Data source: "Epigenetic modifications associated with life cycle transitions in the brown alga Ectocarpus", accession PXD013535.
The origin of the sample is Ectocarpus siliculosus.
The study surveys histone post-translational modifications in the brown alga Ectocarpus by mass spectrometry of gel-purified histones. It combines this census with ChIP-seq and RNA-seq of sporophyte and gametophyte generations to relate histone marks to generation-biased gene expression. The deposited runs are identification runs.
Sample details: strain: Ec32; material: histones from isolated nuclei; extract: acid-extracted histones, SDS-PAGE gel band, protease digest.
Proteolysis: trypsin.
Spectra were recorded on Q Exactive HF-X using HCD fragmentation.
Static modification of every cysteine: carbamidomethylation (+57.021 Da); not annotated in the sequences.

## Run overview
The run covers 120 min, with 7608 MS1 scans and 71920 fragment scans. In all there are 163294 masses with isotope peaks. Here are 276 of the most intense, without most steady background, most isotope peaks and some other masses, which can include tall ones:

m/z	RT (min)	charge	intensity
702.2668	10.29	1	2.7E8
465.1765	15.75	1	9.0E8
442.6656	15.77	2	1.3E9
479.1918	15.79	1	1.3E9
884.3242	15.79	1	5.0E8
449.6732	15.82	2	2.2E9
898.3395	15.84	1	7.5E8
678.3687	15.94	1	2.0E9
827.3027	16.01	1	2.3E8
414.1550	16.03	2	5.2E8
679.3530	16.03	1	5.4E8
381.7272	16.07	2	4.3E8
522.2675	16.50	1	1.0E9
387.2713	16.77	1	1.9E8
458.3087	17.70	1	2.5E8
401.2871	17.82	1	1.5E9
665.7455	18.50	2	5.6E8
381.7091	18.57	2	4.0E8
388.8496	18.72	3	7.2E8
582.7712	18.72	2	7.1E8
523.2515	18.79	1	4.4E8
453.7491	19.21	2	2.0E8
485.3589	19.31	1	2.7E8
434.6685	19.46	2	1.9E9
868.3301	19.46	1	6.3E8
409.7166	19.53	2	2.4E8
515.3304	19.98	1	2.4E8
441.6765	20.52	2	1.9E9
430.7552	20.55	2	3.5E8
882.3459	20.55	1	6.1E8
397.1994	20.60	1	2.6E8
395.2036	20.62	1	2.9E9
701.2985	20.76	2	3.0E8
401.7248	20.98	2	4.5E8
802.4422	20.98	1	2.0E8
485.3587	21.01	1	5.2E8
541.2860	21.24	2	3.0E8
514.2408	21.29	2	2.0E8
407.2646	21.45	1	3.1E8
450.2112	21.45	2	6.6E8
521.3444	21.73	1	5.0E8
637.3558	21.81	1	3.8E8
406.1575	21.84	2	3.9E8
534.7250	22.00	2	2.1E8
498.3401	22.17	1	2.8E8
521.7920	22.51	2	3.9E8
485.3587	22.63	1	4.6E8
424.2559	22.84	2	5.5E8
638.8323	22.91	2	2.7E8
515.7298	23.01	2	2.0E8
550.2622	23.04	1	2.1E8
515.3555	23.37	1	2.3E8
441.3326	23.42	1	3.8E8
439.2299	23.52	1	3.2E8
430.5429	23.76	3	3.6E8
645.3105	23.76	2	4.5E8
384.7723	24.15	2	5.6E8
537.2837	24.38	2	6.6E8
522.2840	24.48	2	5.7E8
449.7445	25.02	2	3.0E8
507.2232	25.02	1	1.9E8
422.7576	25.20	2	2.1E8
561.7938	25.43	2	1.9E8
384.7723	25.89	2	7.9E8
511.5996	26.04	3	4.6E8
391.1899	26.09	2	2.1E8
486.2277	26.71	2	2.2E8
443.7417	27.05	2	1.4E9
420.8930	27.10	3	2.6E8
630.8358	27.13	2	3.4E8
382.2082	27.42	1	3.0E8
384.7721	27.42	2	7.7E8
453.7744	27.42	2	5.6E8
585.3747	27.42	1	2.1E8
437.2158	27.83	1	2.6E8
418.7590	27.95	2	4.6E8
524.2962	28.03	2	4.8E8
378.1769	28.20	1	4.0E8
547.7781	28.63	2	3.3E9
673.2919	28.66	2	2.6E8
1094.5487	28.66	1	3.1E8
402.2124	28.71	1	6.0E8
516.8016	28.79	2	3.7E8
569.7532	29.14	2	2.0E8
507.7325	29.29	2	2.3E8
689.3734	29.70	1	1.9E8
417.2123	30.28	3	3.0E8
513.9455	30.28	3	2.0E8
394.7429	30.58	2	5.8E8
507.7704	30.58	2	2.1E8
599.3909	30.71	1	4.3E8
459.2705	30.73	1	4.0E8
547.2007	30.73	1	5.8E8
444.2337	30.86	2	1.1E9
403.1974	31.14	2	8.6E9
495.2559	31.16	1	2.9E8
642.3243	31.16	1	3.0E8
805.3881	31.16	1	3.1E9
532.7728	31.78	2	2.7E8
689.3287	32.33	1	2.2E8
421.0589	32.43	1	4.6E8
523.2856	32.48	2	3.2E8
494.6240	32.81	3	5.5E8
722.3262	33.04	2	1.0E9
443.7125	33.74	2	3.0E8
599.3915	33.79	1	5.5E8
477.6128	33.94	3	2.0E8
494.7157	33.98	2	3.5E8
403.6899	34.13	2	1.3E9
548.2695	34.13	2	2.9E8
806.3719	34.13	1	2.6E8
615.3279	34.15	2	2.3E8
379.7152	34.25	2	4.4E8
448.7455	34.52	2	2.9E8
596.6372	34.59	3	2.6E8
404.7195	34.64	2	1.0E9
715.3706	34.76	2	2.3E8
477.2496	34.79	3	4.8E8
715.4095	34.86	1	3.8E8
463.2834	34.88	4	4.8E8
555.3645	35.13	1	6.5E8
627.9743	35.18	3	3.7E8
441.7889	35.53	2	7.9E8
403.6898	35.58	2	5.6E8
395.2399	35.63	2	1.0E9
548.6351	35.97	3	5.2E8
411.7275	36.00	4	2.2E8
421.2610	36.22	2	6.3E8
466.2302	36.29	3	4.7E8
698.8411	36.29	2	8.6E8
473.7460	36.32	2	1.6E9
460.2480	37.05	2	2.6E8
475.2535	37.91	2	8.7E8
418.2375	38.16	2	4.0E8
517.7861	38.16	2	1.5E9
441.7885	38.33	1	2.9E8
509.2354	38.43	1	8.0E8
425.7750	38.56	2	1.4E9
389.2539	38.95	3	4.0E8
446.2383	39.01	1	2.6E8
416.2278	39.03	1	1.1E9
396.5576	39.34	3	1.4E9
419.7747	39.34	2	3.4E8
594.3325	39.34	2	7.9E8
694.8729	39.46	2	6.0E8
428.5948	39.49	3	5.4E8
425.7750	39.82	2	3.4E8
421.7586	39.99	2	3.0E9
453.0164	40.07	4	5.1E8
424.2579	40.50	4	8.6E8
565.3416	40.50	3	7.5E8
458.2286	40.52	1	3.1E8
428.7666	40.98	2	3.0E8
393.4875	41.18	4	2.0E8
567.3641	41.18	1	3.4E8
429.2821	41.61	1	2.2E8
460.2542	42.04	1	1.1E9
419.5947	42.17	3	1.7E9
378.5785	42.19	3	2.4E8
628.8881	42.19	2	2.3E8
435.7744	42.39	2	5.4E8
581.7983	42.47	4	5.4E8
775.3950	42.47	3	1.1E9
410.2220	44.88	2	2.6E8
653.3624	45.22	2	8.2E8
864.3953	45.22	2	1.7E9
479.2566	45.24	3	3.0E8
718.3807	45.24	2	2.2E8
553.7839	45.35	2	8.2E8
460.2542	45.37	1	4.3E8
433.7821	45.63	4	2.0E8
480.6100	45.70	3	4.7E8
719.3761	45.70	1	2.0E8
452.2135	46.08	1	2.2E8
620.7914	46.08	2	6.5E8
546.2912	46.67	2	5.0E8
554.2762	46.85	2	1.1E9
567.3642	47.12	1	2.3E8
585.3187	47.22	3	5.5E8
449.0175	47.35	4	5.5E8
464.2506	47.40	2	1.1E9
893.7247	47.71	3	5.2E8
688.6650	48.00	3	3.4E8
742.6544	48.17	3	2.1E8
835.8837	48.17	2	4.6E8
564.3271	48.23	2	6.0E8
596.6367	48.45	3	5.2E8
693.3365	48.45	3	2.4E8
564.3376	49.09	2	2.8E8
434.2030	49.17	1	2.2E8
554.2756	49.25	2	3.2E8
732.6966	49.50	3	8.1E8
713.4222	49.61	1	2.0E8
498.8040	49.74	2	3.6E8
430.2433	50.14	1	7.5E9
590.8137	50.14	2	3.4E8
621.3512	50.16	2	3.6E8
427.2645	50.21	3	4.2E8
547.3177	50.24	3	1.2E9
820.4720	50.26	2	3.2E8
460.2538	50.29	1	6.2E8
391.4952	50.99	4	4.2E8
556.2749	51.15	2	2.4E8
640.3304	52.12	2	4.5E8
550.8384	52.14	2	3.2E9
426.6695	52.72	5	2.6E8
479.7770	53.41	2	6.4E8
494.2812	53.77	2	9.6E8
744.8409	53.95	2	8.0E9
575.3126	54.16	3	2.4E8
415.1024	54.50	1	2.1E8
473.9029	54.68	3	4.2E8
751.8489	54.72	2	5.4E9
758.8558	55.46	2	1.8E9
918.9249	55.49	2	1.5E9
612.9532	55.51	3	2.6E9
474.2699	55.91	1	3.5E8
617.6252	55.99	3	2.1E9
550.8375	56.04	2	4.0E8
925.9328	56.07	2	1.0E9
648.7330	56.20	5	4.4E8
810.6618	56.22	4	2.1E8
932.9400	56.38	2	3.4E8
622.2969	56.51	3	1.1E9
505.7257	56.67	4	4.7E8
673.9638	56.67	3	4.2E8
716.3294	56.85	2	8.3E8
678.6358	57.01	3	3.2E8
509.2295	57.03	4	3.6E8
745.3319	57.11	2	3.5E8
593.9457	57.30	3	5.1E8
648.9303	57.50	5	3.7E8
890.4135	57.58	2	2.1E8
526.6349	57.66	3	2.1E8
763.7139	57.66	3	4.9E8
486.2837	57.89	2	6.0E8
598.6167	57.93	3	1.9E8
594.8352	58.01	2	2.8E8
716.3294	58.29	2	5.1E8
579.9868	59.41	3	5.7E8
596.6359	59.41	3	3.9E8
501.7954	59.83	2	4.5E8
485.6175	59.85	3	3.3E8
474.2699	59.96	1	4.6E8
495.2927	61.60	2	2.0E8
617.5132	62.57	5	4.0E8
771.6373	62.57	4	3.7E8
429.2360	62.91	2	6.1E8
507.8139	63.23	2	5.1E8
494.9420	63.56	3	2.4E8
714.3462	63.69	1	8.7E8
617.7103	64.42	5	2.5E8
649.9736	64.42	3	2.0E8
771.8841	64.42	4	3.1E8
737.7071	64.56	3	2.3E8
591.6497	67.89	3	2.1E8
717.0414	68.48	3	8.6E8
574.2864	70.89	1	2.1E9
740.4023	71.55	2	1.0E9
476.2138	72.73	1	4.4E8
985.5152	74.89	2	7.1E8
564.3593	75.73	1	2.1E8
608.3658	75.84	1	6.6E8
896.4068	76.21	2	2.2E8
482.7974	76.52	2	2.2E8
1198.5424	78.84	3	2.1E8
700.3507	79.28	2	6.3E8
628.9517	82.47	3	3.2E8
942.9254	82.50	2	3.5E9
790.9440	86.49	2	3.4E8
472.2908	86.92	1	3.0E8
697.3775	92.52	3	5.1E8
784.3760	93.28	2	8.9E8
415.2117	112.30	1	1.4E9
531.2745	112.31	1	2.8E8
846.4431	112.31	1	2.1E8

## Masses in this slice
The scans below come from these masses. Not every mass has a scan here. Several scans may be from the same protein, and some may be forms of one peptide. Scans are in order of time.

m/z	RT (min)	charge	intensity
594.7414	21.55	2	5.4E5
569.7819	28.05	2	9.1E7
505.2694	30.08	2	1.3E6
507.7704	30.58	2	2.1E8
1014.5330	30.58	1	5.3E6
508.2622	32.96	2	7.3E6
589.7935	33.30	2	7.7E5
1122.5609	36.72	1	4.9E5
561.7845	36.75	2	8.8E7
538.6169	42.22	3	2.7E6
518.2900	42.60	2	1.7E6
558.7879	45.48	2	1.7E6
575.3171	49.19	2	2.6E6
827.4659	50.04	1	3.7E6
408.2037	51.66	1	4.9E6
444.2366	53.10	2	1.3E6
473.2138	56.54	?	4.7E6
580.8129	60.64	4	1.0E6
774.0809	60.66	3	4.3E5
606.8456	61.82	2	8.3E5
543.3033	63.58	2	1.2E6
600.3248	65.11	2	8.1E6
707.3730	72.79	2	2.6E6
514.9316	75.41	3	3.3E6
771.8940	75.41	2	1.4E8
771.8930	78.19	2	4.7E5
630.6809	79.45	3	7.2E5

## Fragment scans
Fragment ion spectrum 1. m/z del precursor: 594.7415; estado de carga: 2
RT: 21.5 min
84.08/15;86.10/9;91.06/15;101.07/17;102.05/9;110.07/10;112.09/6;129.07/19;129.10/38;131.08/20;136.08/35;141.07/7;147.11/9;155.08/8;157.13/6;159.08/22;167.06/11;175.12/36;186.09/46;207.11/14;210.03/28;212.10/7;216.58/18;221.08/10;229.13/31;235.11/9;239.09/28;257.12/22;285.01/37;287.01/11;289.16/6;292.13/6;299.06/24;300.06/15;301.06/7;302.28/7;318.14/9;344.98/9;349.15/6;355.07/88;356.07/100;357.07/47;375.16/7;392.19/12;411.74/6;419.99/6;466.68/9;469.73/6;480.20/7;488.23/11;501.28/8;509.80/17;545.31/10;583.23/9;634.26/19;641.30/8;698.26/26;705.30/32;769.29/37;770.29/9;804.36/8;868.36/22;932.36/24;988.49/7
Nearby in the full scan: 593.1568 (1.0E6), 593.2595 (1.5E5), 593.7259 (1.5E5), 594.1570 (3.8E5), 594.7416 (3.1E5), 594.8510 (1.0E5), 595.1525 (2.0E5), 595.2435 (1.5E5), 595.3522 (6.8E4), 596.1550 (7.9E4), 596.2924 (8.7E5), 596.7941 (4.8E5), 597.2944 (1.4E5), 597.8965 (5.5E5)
Candidate: GAGAYADM(+15.99)M(+15.99)NR (very likely)
Ion assignments: 101.07 a(2) | 112.09 imm R-NH3 | 129.07 b(2) | 136.08 imm Y | 175.12 y(1) | 186.09 b(3) | 229.13 a(4) | 257.12 b(4) | 289.16 y(2) | 292.13 int GAY | 466.68 y(7)++ | 583.23 y(4) | 634.26 y(5)-CH4SO | 698.26 y(5) | 705.30 y(6)-CH4SO | 769.29 y(6) | 868.36 y(7)-CH4SO | 932.36 y(7)

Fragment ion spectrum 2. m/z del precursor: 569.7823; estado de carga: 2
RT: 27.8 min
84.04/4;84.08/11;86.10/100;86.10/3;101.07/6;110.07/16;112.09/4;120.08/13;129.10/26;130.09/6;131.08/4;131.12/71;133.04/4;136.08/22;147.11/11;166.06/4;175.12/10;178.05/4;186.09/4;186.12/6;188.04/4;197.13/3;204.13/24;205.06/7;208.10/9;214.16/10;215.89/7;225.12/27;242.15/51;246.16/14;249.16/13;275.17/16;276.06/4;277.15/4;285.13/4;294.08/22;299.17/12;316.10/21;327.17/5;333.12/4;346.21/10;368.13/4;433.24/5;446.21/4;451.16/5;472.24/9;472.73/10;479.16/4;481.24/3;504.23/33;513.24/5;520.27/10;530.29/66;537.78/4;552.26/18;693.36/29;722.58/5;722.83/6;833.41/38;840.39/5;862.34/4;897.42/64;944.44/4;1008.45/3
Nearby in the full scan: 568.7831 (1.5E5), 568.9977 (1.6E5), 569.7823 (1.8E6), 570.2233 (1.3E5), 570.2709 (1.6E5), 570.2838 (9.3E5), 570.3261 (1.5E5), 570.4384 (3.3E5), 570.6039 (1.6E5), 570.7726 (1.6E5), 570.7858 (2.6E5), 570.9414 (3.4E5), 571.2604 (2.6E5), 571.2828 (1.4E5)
Candidate: LQGM(+15.99)YPSAAGK (near certain)
Ion assignments: 84.04 imm Q-NH3 | 84.08 imm K-NH3 | 86.10 imm L/I | 101.07 imm Q | 129.10 y(1)-H2O | 130.09 y(1)-NH3 | 136.08 imm Y | 147.11 y(1) | 186.09 int QG | 186.12 y(2)-H2O | 204.13 y(2) | 205.06 int GM(+15.99) | 214.16 a(2) | 225.12 b(2)-NH3 | 242.15 b(2) | 275.17 y(3) | 299.17 b(3) | 327.17 int PSAA | 333.12 int QGM(+15.99) | 346.21 y(4) | 368.13 int GM(+15.99)Y | 433.24 y(5) | 446.21 b(4) | 481.24 y(10)-CH4SO++ | 504.23 y(10)-H2O++ | 513.24 y(10)++ | 530.29 y(6) | 537.78 parent-CH4SO++ | 693.36 y(7) | 833.41 y(9)-CH4SO | 840.39 y(8) | 897.42 y(9) | 1008.45 y(10)-NH3

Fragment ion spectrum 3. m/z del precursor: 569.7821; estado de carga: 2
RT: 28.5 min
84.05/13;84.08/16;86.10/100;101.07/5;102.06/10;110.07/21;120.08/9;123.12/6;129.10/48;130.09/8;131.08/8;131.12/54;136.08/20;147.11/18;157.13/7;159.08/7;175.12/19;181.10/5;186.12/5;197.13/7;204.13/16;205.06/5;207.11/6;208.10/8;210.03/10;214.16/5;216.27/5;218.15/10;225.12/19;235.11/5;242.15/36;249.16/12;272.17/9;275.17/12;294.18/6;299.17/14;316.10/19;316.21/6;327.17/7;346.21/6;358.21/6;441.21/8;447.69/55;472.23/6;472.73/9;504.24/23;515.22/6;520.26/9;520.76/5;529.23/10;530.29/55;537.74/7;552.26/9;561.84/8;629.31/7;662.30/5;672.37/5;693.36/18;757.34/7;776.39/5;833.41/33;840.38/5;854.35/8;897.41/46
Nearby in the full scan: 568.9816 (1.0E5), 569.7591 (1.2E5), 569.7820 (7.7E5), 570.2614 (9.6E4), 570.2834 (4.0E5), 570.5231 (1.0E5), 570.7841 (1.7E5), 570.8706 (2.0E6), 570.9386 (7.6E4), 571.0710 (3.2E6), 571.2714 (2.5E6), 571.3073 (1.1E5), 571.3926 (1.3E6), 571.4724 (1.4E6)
Same precursor as scan 2. Recurring here: that scan's y(1), y(2), y(3), y(4), y(6), y(7), y(8) and y(9).
Candidate: LQGM(+15.99)YPSAAGK (near certain)
Ion assignments: 84.05 imm Q-NH3 | 84.08 imm K-NH3 | 86.10 imm L/I | 101.07 imm Q | 129.10 y(1)-H2O | 130.09 y(1)-NH3 | 131.08 int SA-CO | 136.08 imm Y | 147.11 y(1) | 159.08 int SA | 186.12 y(2)-H2O | 204.13 y(2) | 205.06 int GM(+15.99) | 214.16 a(2) | 225.12 b(2)-NH3 | 242.15 b(2) | 275.17 y(3) | 299.17 b(3) | 327.17 int PSAA | 346.21 y(4) | 504.24 y(10)-H2O++ | 530.29 y(6) | 693.36 y(7) | 776.39 y(8)-CH4SO | 833.41 y(9)-CH4SO | 840.38 y(8) | 897.41 y(9)

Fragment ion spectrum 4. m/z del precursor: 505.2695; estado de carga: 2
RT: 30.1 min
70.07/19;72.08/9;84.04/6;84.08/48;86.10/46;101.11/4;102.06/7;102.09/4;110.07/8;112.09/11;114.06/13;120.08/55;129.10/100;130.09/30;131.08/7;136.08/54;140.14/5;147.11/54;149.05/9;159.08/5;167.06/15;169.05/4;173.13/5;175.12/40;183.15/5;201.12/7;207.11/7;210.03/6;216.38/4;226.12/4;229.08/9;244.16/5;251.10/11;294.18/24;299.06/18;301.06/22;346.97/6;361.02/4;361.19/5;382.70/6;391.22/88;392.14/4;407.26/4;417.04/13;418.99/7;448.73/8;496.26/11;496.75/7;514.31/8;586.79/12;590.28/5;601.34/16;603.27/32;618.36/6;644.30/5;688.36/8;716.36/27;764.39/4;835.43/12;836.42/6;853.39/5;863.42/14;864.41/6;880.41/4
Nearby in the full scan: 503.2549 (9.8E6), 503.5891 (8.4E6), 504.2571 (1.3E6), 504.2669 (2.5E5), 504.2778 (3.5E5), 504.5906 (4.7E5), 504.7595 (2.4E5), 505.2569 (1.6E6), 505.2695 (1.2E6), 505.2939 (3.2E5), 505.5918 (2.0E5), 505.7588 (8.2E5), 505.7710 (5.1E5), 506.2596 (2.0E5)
Candidate: not identified

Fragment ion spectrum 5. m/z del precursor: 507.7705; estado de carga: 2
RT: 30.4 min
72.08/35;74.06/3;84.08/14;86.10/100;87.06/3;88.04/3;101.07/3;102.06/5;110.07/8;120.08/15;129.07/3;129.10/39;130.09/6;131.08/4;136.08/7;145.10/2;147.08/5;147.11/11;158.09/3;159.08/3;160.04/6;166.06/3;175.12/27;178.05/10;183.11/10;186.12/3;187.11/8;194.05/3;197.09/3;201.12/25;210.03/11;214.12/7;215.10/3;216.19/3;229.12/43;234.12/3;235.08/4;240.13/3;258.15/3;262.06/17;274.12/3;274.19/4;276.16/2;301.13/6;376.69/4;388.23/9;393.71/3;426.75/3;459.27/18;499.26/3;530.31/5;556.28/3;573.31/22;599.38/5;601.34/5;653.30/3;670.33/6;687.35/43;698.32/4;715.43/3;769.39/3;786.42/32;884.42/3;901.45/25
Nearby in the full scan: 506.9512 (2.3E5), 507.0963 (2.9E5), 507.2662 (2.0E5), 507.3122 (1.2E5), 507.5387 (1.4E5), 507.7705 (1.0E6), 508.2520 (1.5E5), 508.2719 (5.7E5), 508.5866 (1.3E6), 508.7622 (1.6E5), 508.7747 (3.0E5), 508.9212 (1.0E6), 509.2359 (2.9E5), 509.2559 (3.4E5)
Candidate: IDVNNANVR (near certain)
Ion assignments: 72.08 imm V | 86.10 imm L/I | 87.06 imm N | 88.04 imm D | 158.09 y(1)-NH3 | 175.12 y(1) | 186.12 int VN-CO | 187.11 int DV-CO | 201.12 a(2) | 214.12 int VN | 215.10 int DV | 229.12 b(2) | 274.19 y(2) | 388.23 y(3) | 393.71 y(7)++ | 459.27 y(4) | 499.26 parent-NH3++ | 556.28 y(5)-NH3 | 573.31 y(5) | 670.33 y(6)-NH3 | 687.35 y(6) | 769.39 y(7)-NH3 | 786.42 y(7) | 884.42 y(8)-NH3 | 901.45 y(8)

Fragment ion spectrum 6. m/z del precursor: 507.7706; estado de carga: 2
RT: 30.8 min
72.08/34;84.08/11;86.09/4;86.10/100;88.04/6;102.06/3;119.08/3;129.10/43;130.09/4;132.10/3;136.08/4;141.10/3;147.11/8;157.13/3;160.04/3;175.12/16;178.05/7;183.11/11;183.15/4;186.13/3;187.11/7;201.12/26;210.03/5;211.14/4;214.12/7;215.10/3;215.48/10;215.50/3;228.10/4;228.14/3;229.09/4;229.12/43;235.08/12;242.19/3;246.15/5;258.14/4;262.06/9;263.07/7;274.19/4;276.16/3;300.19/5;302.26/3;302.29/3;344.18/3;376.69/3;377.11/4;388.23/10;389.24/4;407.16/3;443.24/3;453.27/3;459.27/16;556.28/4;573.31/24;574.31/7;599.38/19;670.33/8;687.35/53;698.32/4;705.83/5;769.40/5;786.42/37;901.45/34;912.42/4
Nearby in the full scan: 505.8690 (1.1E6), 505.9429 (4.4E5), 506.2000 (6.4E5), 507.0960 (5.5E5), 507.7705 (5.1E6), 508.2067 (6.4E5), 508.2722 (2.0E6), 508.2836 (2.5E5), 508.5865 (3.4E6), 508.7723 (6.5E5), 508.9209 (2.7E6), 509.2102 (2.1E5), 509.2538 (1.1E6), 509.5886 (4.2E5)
The same precursor as scan 5 and at about the same time. Shared peaks include that scan's y(1), y(2), y(3), y(4), y(5), y(6), y(7) and y(8).
Candidate: IDVNNANVR (near certain)
Ion assignments: 72.08 imm V | 86.10 imm L/I | 88.04 imm D | 175.12 y(1) | 186.13 int VN-CO | 187.11 int DV-CO | 201.12 a(2) | 214.12 int VN | 215.10 int DV | 229.09 int NN | 229.12 b(2) | 274.19 y(2) | 300.19 a(3) | 344.18 y(6)++ | 388.23 y(3) | 459.27 y(4) | 573.31 y(5) | 670.33 y(6)-NH3 | 687.35 y(6) | 769.40 y(7)-NH3 | 786.42 y(7) | 901.45 y(8)

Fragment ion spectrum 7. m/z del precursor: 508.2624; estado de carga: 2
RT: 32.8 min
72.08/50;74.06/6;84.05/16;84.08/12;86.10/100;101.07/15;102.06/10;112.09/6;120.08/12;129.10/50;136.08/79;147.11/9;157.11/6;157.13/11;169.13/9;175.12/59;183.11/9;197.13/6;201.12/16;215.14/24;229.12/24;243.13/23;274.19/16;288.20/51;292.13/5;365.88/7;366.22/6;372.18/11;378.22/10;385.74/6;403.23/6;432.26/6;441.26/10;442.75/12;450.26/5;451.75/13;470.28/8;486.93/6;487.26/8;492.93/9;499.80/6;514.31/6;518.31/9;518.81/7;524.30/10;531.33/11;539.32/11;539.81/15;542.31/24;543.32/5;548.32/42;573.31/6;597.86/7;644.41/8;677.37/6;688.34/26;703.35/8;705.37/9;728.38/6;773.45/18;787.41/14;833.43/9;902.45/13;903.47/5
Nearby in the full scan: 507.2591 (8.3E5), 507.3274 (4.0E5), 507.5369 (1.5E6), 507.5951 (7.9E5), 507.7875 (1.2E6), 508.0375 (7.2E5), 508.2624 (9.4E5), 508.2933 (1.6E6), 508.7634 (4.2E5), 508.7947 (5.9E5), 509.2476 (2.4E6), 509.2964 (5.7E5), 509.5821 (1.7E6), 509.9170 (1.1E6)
Relative to scan 6, the neutral mass is about 0.98 Da heavier. Recurring here: scan 6's b(2), y(1), y(2) and y(5). Moved by the same mass: scan 6's y(6) to 688.34, y(7) to 787.41.
Candidate: IDVN(+0.98)NANVR (very likely)
Ion assignments: 72.08 imm V | 86.10 imm L/I | 112.09 imm R-NH3 | 157.11 y(1)-H2O | 175.12 y(1) | 201.12 a(2) | 229.12 b(2) | 274.19 y(2) | 441.26 y(4)-H2O | 573.31 y(5) | 688.34 y(6) | 787.41 y(7)

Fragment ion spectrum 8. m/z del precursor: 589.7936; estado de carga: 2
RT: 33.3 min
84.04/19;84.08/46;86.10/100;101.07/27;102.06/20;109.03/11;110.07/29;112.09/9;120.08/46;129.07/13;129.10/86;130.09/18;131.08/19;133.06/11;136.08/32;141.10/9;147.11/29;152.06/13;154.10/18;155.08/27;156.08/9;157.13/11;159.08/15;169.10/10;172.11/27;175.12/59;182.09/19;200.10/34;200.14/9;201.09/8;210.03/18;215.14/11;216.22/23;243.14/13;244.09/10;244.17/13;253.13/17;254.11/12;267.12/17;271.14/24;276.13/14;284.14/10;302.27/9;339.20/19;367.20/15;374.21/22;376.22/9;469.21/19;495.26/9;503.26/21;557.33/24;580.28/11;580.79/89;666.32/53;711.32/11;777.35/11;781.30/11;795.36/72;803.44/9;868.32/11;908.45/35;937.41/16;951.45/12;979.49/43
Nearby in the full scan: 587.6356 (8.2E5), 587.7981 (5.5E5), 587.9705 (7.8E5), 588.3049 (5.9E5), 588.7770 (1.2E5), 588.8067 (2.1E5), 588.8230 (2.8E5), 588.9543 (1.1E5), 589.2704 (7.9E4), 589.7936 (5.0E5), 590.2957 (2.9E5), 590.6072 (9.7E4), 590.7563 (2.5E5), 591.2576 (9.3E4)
Candidate: QAALEYEAQR (near certain)
Ion assignments: 84.04 imm E-H2O | 86.10 imm L/I | 101.07 a(1) | 102.06 imm E | 112.09 imm R-NH3 | 136.08 imm Y | 172.11 a(2) | 175.12 y(1) | 182.09 b(2)-H2O | 200.10 b(2) | 201.09 int EA | 215.14 int LE-CO | 243.14 int LE | 253.13 b(3)-H2O | 254.11 b(3)-NH3 | 271.14 b(3) | 367.20 b(4)-NH3 | 374.21 y(3) | 495.26 b(5)-H2O | 503.26 y(4) | 580.79 parent-H2O++ | 666.32 y(5) | 777.35 y(6)-H2O | 795.36 y(6) | 908.45 y(7) | 979.49 y(8)

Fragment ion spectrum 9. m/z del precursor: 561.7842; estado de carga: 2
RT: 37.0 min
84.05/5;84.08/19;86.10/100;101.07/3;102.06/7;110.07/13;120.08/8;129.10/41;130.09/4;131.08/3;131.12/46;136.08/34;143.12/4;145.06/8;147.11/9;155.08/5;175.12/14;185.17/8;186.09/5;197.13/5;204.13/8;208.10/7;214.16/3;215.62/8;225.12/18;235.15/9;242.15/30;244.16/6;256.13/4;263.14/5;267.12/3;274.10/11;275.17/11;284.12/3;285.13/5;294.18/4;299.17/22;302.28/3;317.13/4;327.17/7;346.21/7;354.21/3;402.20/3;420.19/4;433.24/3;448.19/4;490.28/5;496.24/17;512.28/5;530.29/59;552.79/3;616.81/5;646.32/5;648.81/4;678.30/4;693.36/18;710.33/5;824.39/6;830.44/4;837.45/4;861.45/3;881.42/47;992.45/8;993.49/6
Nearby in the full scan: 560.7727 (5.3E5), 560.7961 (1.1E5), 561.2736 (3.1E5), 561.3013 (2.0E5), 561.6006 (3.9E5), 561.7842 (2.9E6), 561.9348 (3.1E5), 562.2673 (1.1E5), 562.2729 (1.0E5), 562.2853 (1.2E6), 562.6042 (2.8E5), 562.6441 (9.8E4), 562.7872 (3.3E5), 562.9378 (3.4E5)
Against scan 3, this peptide measures about 16.00 Da lighter. Shared peaks include scan 3's b(2), b(3), y(1), y(2), y(3), y(4), y(6) and y(7). Moved by the same mass: that scan's y(8) to 824.39, y(9) to 881.42.
Candidate: LQGMYPSAAGK (near certain)
Ion assignments: 84.05 imm Q-NH3 | 84.08 imm K-NH3 | 86.10 imm L/I | 101.07 imm Q | 129.10 y(1)-H2O | 130.09 y(1)-NH3 | 136.08 imm Y | 147.11 y(1) | 186.09 int QG | 204.13 y(2) | 214.16 a(2) | 225.12 b(2)-NH3 | 242.15 b(2) | 256.13 int PSA | 275.17 y(3) | 299.17 b(3) | 317.13 int QGM | 327.17 int PSAA | 346.21 y(4) | 433.24 y(5) | 496.24 y(10)-H2O++ | 512.28 y(6)-H2O | 530.29 y(6) | 693.36 y(7) | 824.39 y(8) | 881.42 y(9) | 992.45 y(10)-NH3

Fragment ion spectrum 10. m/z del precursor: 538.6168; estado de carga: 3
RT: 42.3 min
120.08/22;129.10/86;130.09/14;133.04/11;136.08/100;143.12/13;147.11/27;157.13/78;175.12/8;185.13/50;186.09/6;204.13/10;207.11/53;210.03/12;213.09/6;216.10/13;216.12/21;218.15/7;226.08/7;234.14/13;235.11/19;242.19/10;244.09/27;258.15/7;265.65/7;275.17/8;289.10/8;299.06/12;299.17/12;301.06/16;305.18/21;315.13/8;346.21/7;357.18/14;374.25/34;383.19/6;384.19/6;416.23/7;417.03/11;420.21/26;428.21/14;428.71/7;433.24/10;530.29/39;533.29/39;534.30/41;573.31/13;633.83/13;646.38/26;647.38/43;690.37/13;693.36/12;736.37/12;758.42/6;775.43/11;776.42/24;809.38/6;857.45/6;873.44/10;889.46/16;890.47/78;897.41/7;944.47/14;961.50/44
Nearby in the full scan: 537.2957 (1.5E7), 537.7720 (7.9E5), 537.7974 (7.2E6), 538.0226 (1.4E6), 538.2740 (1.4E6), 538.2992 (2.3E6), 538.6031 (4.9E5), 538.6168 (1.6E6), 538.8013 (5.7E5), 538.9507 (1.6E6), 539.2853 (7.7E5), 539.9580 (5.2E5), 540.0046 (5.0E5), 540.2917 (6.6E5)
Against scan 2, the neutral mass is about 475.28 Da heavier. Shared peaks include that scan's y(1), y(2), y(3), y(4), y(5), y(6), y(7) and y(9).
Candidate: AYIKLQGM(+15.99)YPSAAGK (near certain)
Ion assignments: 129.10 y(1)-H2O | 130.09 y(1)-NH3 | 136.08 imm Y | 147.11 y(1) | 204.13 y(2) | 207.11 a(2) | 235.11 b(2) | 258.15 y(3)-NH3 | 265.65 y(6)++ | 275.17 y(3) | 346.21 y(4) | 433.24 y(5) | 530.29 y(6) | 633.83 y(12)++ | 690.37 y(13)++ | 693.36 y(7) | 897.41 y(9)
Probably mixed in: LANEIIDASK/2 at m/z 537.30, with 185.13 b(2) | 234.14 y(2) | 299.17 b(3) | 305.18 y(3) | 420.21 y(4) | 428.21 b(4) | 533.29 y(5) | 646.38 y(6) | 889.46 y(8)

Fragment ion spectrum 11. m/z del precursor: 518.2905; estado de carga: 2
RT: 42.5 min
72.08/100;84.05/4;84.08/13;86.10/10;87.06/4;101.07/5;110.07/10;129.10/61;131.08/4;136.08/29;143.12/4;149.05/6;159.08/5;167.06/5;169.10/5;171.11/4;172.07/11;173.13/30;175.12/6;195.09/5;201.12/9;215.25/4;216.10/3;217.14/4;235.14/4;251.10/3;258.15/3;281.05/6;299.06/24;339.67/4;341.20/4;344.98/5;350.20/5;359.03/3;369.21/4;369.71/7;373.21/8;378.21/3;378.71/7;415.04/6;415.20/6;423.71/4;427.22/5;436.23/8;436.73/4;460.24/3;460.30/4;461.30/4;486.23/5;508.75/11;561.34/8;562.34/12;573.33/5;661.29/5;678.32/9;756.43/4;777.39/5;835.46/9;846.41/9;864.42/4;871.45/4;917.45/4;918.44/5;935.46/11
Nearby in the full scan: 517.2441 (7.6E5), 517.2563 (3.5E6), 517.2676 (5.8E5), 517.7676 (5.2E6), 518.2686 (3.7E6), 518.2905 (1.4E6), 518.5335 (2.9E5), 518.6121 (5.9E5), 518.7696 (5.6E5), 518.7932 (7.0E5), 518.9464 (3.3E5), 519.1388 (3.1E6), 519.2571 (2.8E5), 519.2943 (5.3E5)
Candidate: TVYVISPEK (near certain)
Ion assignments: 72.08 imm V | 84.05 imm E-H2O | 84.08 imm K-NH3 | 86.10 imm L/I | 129.10 y(1)-H2O | 136.08 imm Y | 173.13 a(2) | 201.12 b(2) | 258.15 y(2)-H2O | 373.21 y(3) | 460.24 y(4) | 573.33 y(5) | 835.46 y(7) | 871.45 b(8)-H2O

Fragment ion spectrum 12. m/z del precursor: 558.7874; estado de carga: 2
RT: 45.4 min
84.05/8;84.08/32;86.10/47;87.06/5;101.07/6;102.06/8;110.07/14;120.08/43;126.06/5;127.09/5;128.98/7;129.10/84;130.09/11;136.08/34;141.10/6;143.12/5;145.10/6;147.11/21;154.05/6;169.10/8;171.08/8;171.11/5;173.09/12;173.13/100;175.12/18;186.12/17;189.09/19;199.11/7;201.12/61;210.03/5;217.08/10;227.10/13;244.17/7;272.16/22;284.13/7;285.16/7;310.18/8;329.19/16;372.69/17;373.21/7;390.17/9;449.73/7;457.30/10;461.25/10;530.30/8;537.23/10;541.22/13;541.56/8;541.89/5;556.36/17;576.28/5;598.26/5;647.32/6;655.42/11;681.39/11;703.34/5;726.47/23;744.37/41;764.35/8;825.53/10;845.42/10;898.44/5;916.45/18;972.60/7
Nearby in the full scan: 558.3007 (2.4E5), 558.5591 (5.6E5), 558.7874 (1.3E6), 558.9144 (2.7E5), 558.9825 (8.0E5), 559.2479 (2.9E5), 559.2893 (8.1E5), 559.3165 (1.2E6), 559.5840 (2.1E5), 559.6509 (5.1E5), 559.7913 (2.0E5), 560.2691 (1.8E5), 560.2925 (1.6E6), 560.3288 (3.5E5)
Candidate: SLATPADWQK (near certain)
Ion assignments: 84.05 imm Q-NH3 | 84.08 imm K-NH3 | 86.10 imm L/I | 101.07 imm Q | 129.10 y(1)-H2O | 130.09 y(1)-NH3 | 141.10 int PA-CO | 145.10 int AT-CO | 147.11 y(1) | 169.10 int PA | 171.11 int TP-CO | 173.09 int AT | 173.13 a(2) | 199.11 int TP | 201.12 b(2) | 244.17 a(3) | 272.16 b(3) | 284.13 int PAD | 372.69 y(6)++ | 373.21 b(4) | 449.73 y(8)-H2O++ | 461.25 y(3) | 576.28 y(4) | 598.26 int PADWQ | 647.32 y(5) | 744.37 y(6) | 845.42 y(7) | 898.44 y(8)-H2O | 916.45 y(8)

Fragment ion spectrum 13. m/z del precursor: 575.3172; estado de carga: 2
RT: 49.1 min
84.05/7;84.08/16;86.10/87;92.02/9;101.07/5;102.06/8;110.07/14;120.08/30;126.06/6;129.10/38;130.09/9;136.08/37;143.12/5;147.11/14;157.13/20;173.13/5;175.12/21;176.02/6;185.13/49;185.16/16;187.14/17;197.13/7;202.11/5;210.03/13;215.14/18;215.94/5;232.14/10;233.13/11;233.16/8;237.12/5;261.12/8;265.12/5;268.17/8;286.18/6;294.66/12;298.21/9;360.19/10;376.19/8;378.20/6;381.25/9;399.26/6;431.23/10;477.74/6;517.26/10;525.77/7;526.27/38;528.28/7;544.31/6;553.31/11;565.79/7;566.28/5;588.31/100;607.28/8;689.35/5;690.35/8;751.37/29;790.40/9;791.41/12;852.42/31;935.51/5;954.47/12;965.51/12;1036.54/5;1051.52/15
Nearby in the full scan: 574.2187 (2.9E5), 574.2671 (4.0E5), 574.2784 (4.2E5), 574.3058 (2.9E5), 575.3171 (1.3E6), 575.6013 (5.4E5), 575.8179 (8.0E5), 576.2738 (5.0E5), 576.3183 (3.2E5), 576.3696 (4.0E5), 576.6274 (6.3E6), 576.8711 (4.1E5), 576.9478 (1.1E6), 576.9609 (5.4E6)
Candidate: LALTYPASTGR (near certain)
Ion assignments: 86.10 imm L/I | 136.08 imm Y | 157.13 a(2) | 175.12 y(1) | 185.13 b(2) | 187.14 int LT-CO | 197.13 int LT-H2O | 215.14 int LT | 232.14 y(2) | 233.13 int YP-CO | 237.12 int TY-CO | 261.12 int YP | 265.12 int TY | 268.17 int ALT-H2O | 286.18 int ALT | 294.66 y(6)++ | 298.21 b(3) | 360.19 int LTY-H2O | 376.19 y(7)++ | 378.20 int LTY | 381.25 b(4)-H2O | 399.26 b(4) | 588.31 y(6) | 751.37 y(7) | 852.42 y(8) | 965.51 y(9) | 1036.54 y(10)

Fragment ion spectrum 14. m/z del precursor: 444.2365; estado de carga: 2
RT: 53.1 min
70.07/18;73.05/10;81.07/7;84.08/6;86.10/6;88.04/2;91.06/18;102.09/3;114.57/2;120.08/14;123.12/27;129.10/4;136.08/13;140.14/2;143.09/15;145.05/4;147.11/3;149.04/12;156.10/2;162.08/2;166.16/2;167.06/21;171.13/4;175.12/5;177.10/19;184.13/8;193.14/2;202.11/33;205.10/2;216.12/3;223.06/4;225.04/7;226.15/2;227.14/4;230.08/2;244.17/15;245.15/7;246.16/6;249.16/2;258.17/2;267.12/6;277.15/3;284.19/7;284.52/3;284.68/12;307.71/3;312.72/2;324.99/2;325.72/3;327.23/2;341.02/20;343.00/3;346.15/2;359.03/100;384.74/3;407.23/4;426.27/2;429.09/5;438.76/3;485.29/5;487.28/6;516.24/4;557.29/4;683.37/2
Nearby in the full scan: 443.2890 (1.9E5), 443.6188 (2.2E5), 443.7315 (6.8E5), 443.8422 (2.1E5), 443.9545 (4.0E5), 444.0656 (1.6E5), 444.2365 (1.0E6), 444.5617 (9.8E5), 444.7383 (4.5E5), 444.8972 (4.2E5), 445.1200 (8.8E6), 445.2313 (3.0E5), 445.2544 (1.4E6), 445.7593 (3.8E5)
Candidate: GFYLYPK (very likely)
Ion assignments: 70.07 imm P | 84.08 imm K-NH3 | 86.10 imm L/I | 120.08 imm F | 129.10 y(1)-H2O | 136.08 imm Y | 147.11 y(1) | 177.10 a(2) | 205.10 b(2) | 226.15 y(2)-H2O | 227.14 y(2)-NH3 | 244.17 y(2) | 407.23 y(3) | 683.37 y(5)

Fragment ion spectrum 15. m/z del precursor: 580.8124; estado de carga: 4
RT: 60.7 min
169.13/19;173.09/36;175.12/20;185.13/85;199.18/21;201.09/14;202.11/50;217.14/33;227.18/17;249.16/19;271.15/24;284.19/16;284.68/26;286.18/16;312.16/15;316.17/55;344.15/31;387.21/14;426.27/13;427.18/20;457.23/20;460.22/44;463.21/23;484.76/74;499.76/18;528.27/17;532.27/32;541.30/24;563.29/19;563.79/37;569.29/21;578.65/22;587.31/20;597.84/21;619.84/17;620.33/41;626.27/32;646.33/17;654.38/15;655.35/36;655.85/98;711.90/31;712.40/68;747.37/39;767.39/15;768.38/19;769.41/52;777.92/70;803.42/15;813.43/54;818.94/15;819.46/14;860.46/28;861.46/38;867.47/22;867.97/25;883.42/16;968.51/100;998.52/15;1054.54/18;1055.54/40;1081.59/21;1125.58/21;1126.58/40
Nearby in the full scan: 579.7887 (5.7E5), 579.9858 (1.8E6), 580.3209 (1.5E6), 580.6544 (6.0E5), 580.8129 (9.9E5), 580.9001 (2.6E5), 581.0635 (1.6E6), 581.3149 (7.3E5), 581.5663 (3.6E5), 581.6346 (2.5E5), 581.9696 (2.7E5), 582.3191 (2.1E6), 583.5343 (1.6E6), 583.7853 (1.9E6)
Candidate: TALAETPVDDIILPHRPNYGK (near certain)
Ion assignments: 173.09 b(2) | 286.18 b(3) | 312.16 int PVD | 344.15 int DDI | 427.18 int PVDD | 457.23 int DDII | 484.76 y(8)++ | 541.30 y(9)++ | 569.29 b(6)-H2O | 578.65 y(15)+++ | 587.31 b(6) | 597.84 y(10)++ | 654.38 y(11)++ | 711.90 y(12)++ | 769.41 y(13)++ | 818.94 y(14)++ | 867.47 y(15)++ | 867.97 y(15)++ isotope | 968.51 y(8) | 1081.59 y(9)
Probably mixed in: IAMLAIAGHLTQQNTR/3 at m/z 579.99, with 175.12 y(1) | 185.13 b(2) | 316.17 b(3) | 646.33 y(5) | 747.37 y(6) | 860.46 y(7) | 1054.54 y(9) | 1125.58 y(10)

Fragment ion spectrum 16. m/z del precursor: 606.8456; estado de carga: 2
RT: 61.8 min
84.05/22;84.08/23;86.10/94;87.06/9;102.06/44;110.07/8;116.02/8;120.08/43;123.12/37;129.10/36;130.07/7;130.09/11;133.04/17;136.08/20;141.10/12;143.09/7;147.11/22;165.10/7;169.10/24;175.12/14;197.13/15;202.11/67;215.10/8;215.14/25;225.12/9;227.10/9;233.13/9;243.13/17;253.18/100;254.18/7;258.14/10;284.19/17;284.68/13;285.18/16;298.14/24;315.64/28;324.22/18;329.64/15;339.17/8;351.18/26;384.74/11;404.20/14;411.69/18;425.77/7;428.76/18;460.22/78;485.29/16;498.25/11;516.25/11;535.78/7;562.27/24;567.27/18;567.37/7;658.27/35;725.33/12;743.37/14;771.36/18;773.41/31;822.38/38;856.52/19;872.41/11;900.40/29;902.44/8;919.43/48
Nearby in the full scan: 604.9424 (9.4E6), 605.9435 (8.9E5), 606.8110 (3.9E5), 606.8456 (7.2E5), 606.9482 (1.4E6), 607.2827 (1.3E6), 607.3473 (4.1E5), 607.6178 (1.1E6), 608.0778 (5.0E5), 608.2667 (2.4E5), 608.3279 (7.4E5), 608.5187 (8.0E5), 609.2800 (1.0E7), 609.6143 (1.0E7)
Candidate: ELNPEAVSLIK (very likely)
Ion assignments: 84.05 imm E-H2O | 84.08 imm K-NH3 | 86.10 imm L/I | 87.06 imm N | 102.06 a(1) | 129.10 y(1)-H2O | 130.09 y(1)-NH3 | 147.11 y(1) | 215.14 a(2) | 225.12 b(2)-H2O | 243.13 b(2) | 339.17 b(3)-H2O | 428.76 y(8)++ | 856.52 y(8)

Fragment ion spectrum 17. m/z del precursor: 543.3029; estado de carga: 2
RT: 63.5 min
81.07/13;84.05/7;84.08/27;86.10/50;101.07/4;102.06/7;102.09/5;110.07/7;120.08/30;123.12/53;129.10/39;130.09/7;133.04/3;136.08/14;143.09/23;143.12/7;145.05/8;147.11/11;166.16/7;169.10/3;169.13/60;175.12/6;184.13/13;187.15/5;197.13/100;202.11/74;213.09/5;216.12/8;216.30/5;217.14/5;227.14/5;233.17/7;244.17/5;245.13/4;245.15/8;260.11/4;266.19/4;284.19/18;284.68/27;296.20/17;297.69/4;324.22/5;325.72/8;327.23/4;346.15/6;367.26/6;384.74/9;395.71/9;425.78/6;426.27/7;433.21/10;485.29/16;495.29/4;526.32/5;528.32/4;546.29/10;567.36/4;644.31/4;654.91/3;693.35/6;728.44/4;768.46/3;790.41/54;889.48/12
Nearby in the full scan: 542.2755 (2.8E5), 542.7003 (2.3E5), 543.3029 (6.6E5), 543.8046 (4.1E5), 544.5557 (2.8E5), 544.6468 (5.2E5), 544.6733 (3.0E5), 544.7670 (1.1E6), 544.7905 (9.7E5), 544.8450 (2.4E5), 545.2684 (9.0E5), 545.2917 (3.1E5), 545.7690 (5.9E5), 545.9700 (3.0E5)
Candidate: PVVPFLGGGDK (near certain)
Ion assignments: 84.08 imm K-NH3 | 86.10 imm L/I | 120.08 imm F | 129.10 y(1)-H2O | 130.09 y(1)-NH3 | 147.11 y(1) | 169.13 a(2) | 197.13 b(2) | 217.14 int PF-CO | 245.13 int PF | 296.20 b(3) | 395.71 y(8)++ | 433.21 y(5) | 546.29 y(6) | 790.41 y(8) | 889.48 y(9)

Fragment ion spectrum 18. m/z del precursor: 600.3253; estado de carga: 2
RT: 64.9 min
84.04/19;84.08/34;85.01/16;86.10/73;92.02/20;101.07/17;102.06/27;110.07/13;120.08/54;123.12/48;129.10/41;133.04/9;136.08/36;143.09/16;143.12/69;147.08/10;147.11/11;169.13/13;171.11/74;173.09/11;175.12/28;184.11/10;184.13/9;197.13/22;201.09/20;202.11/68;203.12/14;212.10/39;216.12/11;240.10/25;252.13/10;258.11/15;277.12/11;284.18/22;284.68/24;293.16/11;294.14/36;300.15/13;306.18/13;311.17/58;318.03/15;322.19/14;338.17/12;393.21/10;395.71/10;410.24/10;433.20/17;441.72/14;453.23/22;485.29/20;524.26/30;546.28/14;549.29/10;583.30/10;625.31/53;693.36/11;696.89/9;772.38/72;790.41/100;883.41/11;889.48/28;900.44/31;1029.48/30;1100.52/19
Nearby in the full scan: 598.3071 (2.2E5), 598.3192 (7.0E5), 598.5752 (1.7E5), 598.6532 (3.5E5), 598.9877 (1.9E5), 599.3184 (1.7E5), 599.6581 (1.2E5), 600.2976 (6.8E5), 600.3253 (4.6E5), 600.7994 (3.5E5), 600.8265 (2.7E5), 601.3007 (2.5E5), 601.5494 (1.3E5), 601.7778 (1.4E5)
Compared with scan 17, this peptide measures about 114.04 Da heavier. The peaks in common include scan 17's y(1), y(5), y(6), y(8), y(8)++ and y(9). Moved by the same mass: scan 17's b(2) to 311.17 (b(3) here), b(3) to 410.24 (b(4) here).
Candidate: NPVVPFLGGGDK (near certain)
Ion assignments: 84.08 imm K-NH3 | 86.10 imm L/I | 120.08 imm F | 129.10 y(1)-H2O | 147.11 y(1) | 184.11 a(2) | 212.10 b(2) | 293.16 b(3)-H2O | 294.14 b(3)-NH3 | 311.17 b(3) | 338.17 y(7)-H2O++ | 393.21 b(4)-NH3 | 395.71 y(8)++ | 410.24 b(4) | 433.20 y(5) | 546.28 y(6) | 693.36 y(7) | 790.41 y(8) | 889.48 y(9)

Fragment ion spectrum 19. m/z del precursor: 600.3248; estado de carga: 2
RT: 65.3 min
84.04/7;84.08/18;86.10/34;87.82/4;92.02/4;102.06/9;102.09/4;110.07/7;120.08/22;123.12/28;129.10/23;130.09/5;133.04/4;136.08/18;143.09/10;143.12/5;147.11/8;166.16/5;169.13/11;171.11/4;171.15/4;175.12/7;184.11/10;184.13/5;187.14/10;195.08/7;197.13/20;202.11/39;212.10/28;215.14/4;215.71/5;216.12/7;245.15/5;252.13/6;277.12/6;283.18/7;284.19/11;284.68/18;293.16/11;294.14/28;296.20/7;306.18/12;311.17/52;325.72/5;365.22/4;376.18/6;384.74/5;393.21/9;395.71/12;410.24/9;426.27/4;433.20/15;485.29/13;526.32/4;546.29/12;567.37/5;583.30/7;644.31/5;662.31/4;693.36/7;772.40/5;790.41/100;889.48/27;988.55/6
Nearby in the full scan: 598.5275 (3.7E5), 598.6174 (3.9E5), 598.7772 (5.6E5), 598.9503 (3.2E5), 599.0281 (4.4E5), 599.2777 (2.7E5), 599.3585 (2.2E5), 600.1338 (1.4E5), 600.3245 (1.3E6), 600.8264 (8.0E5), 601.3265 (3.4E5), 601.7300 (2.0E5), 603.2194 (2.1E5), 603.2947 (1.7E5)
The same precursor as scan 18 and at about the same time. Recurring here: scan 18's b(4), y(1), y(5), y(6), y(7), y(8), y(8)++ and y(9).
Candidate: NPVVPFLGGGDK (near certain)
Ion assignments: 84.08 imm K-NH3 | 86.10 imm L/I | 120.08 imm F | 129.10 y(1)-H2O | 130.09 y(1)-NH3 | 143.12 int LG-CO | 147.11 y(1) | 169.13 int PV-CO | 171.11 int LG | 184.11 a(2) | 195.08 b(2)-NH3 | 197.13 int PV | 212.10 b(2) | 283.18 a(3) | 293.16 b(3)-H2O | 294.14 b(3)-NH3 | 296.20 int PVV | 311.17 b(3) | 376.18 y(4) | 393.21 b(4)-NH3 | 395.71 y(8)++ | 410.24 b(4) | 433.20 y(5) | 546.29 y(6) | 693.36 y(7) | 772.40 y(8)-H2O | 790.41 y(8) | 889.48 y(9) | 988.55 y(10)

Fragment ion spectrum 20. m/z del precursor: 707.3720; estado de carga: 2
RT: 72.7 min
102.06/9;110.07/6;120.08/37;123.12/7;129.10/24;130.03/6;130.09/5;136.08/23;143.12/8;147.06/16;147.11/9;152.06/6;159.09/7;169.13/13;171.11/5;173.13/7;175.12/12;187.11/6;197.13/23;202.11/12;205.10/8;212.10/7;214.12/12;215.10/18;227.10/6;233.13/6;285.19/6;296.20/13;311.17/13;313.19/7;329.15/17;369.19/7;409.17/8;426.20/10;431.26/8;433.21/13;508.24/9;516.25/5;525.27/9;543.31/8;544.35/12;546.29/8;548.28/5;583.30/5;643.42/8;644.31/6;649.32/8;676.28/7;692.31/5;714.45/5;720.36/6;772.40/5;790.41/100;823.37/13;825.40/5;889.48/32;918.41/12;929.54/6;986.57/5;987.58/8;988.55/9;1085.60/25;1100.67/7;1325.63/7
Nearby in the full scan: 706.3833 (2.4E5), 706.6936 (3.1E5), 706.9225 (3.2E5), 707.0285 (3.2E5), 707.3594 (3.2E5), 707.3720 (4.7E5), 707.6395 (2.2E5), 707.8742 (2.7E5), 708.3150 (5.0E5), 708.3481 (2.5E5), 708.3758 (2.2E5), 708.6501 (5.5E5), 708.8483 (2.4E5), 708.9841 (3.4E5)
Relative to scan 18, the neutral mass is about 214.09 Da heavier. The peaks in common include scan 18's y(1), y(5), y(6), y(8) and y(9). Shifted by that mass: that scan's b(2) to 426.20 (b(4) here), b(3) to 525.27 (b(5) here).
Candidate: VDNPVVPFLGGGDK (near certain)
Ion assignments: 120.08 imm F | 129.10 y(1)-H2O | 130.09 y(1)-NH3 | 143.12 int LG-CO | 147.11 y(1) | 169.13 int PV-CO | 171.11 int LG | 187.11 a(2) | 197.13 int PV | 212.10 int NP | 215.10 b(2) | 296.20 int PVV | 311.17 int NPV | 329.15 b(3) | 409.17 b(4)-NH3 | 426.20 b(4) | 433.21 y(5) | 508.24 b(5)-NH3 | 525.27 b(5) | 543.31 y(11)++ | 546.29 y(6) | 649.32 y(13)-NH3++ | 772.40 y(8)-H2O | 790.41 y(8) | 889.48 y(9) | 988.55 y(10) | 1085.60 y(11)

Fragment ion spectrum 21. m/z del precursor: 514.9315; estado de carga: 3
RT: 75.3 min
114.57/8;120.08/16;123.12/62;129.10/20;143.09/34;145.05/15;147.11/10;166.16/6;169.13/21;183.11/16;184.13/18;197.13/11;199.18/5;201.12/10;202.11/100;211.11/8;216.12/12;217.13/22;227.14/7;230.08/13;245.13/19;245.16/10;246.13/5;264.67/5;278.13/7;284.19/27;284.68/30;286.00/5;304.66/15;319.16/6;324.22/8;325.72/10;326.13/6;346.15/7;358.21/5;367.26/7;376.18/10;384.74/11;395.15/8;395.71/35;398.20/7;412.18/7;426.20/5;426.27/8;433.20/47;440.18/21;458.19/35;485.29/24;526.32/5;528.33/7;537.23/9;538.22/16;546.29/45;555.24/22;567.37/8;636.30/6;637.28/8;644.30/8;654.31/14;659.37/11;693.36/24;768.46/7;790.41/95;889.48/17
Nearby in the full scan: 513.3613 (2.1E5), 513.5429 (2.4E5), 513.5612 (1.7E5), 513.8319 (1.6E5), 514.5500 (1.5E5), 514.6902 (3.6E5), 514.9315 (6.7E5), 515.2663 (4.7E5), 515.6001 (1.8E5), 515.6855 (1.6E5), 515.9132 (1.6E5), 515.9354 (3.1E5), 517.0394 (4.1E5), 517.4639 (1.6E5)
Against scan 20, this peptide measures about 129.04 Da heavier. Shared peaks include scan 20's y(1), y(5), y(6), y(8) and y(9). Shifted by that mass: that scan's b(3) to 458.19 (b(4) here), b(4) to 555.24 (b(5) here), b(5) to 654.31 (b(6) here).
Candidate: EVDNPVVPFLGGGDK (near certain)
Ion assignments: 120.08 imm F | 129.10 y(1)-H2O | 147.11 y(1) | 169.13 int PV-CO | 197.13 int PV | 201.12 a(2) | 211.11 b(2)-H2O | 217.13 int PF-CO | 230.08 int DN | 245.13 int PF | 319.16 y(3) | 326.13 b(3)-H2O | 358.21 int PFL | 376.18 y(4) | 395.71 y(8)++ | 426.20 int VDNP | 433.20 y(5) | 440.18 b(4)-H2O | 458.19 b(4) | 537.23 b(5)-H2O | 538.22 b(5)-NH3 | 546.29 y(6) | 555.24 b(5) | 636.30 b(6)-H2O | 637.28 b(6)-NH3 | 654.31 b(6) | 693.36 y(7) | 790.41 y(8) | 889.48 y(9)

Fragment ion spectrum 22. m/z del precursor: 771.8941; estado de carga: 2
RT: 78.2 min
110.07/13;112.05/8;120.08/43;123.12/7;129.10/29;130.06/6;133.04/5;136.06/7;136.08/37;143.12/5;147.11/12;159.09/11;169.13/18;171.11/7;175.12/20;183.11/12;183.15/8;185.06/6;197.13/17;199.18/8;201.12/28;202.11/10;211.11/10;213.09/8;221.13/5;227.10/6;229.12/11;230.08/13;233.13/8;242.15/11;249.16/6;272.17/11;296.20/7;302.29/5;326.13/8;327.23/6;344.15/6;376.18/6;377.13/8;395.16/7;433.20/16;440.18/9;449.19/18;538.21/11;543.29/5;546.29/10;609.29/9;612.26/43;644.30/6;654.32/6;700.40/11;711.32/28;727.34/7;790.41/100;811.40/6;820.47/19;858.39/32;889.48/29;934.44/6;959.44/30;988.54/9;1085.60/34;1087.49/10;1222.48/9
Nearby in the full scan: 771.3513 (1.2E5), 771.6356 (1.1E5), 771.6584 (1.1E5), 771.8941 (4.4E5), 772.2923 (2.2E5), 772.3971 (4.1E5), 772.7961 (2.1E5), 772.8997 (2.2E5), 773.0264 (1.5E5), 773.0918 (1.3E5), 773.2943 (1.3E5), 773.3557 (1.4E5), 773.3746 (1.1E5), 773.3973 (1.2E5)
The same neutral mass as scan 21, at another charge, but 3 min later. Recurring here: scan 21's b(6), y(1), y(4), y(5), y(6), y(8) and y(9).
Candidate: EVDNPVVPFLGGGDK (near certain)
Ion assignments: 120.08 imm F | 129.10 y(1)-H2O | 147.11 y(1) | 201.12 a(2) | 211.11 b(2)-H2O | 229.12 b(2) | 230.08 int GGD | 296.20 int PVV | 326.13 b(3)-H2O | 344.15 b(3) | 376.18 y(4) | 433.20 y(5) | 440.18 b(4)-H2O | 538.21 b(5)-NH3 | 543.29 y(11)++ | 546.29 y(6) | 654.32 b(6) | 790.41 y(8) | 889.48 y(9) | 988.54 y(10) | 1085.60 y(11)

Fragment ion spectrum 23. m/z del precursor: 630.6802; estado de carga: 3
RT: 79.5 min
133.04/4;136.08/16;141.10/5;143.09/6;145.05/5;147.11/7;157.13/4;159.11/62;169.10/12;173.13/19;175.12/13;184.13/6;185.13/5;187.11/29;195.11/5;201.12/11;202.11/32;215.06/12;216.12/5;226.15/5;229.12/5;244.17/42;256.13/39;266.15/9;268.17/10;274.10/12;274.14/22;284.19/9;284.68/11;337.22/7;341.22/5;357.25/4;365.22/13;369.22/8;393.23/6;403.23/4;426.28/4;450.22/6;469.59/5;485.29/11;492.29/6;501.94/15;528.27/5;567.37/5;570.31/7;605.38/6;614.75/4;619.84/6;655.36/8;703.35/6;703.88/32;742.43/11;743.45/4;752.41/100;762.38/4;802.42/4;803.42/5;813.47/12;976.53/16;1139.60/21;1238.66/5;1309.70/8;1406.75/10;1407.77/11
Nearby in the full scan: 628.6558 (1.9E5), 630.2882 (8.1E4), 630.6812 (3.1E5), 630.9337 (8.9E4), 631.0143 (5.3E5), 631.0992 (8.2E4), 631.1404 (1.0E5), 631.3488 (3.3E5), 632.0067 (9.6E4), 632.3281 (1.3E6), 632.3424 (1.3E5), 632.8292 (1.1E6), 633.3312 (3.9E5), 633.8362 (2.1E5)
Candidate: SVSIPPAVYYAHLVAFR (near certain)
Ion assignments: 136.08 imm Y | 159.11 a(2) | 169.10 b(2)-H2O | 173.13 int SI-CO | 175.12 y(1) | 187.11 b(2) | 195.11 int PP | 201.12 int SI | 256.13 b(3)-H2O | 266.15 int PPA | 268.17 int PAV | 274.14 b(3) | 365.22 int PPAV | 369.22 b(4)-H2O | 393.23 y(3) | 492.29 y(4) | 570.31 y(9)++ | 605.38 y(5) | 619.84 y(10)++ | 655.36 y(11)++ | 703.88 y(12)++ | 742.43 y(6) | 752.41 y(13)++ | 813.47 y(7) | 976.53 y(8) | 1139.60 y(9) | 1238.66 y(10) | 1309.70 y(11) | 1406.75 y(12)

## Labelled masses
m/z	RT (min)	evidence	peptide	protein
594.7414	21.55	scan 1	GAGAYADM(+15.99)M(+15.99)NR	enoyl-CoA hydratase (D7FPP1)
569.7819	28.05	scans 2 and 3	LQGM(+15.99)YPSAAGK	PSB
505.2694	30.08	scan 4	no label	-
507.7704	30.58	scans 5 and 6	IDVNNANVR	PSB
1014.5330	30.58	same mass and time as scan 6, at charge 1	IDVNNANVR	PSB
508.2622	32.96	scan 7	IDVN(+0.98)NANVR	PSB
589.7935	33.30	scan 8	QAALEYEAQR	enoyl-CoA hydratase (D7FPP1)
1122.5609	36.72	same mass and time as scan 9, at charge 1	LQGMYPSAAGK	PSB
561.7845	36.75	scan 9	LQGMYPSAAGK	PSB
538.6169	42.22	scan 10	AYIKLQGM(+15.99)YPSAAGK	PSB
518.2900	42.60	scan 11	TVYVISPEK	GPX
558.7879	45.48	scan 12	SLATPADWQK	GPX
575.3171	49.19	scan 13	LALTYPASTGR	GPX
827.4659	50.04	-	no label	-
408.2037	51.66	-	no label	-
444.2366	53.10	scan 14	GFYLYPK	enoyl-CoA hydratase (D7FPP1)
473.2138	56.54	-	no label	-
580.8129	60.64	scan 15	TALAETPVDDIILPHRPNYGK	AGO1
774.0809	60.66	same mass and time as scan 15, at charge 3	TALAETPVDDIILPHRPNYGK	AGO1
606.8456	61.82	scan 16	ELNPEAVSLIK	enoyl-CoA hydratase (D7FPP1)
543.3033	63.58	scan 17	PVVPFLGGGDK	PSB
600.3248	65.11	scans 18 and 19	NPVVPFLGGGDK	PSB
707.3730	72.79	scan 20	VDNPVVPFLGGGDK	PSB
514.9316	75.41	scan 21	EVDNPVVPFLGGGDK	PSB
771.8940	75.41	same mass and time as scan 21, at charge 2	EVDNPVVPFLGGGDK	PSB
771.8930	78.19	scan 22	EVDNPVVPFLGGGDK	PSB
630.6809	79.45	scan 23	SVSIPPAVYYAHLVAFR	AGO1

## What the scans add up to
- Scans 1, 8, 14 and 16: 4 peptides of enoyl-CoA hydratase (Esi_0194_0050, D7FPP1). These scans cover residues 283-292, 607-613, 623-633 and 702-712 of its 739 residues.
- Scans 2, 3, 5, 6, 7, 9, 10, 17, 18, 19, 20, 21 and 22: 7 peptides of Photosystem II 12 kDa extrinsic protein (PSB, D7G9E0). These scans cover residues 66-104 of its 158 residues.
- Scans 11, 12 and 13: 3 peptides of Glutathione peroxidase (GPX, D8LHH9). These scans cover residues 135-143, 147-157 and 176-185 of its 225 residues.
- Scans 15 and 23: 2 peptides of Argonaute 1 (AGO1, D7FQK3). These scans cover residues 102-122 and 901-917 of its 966 residues.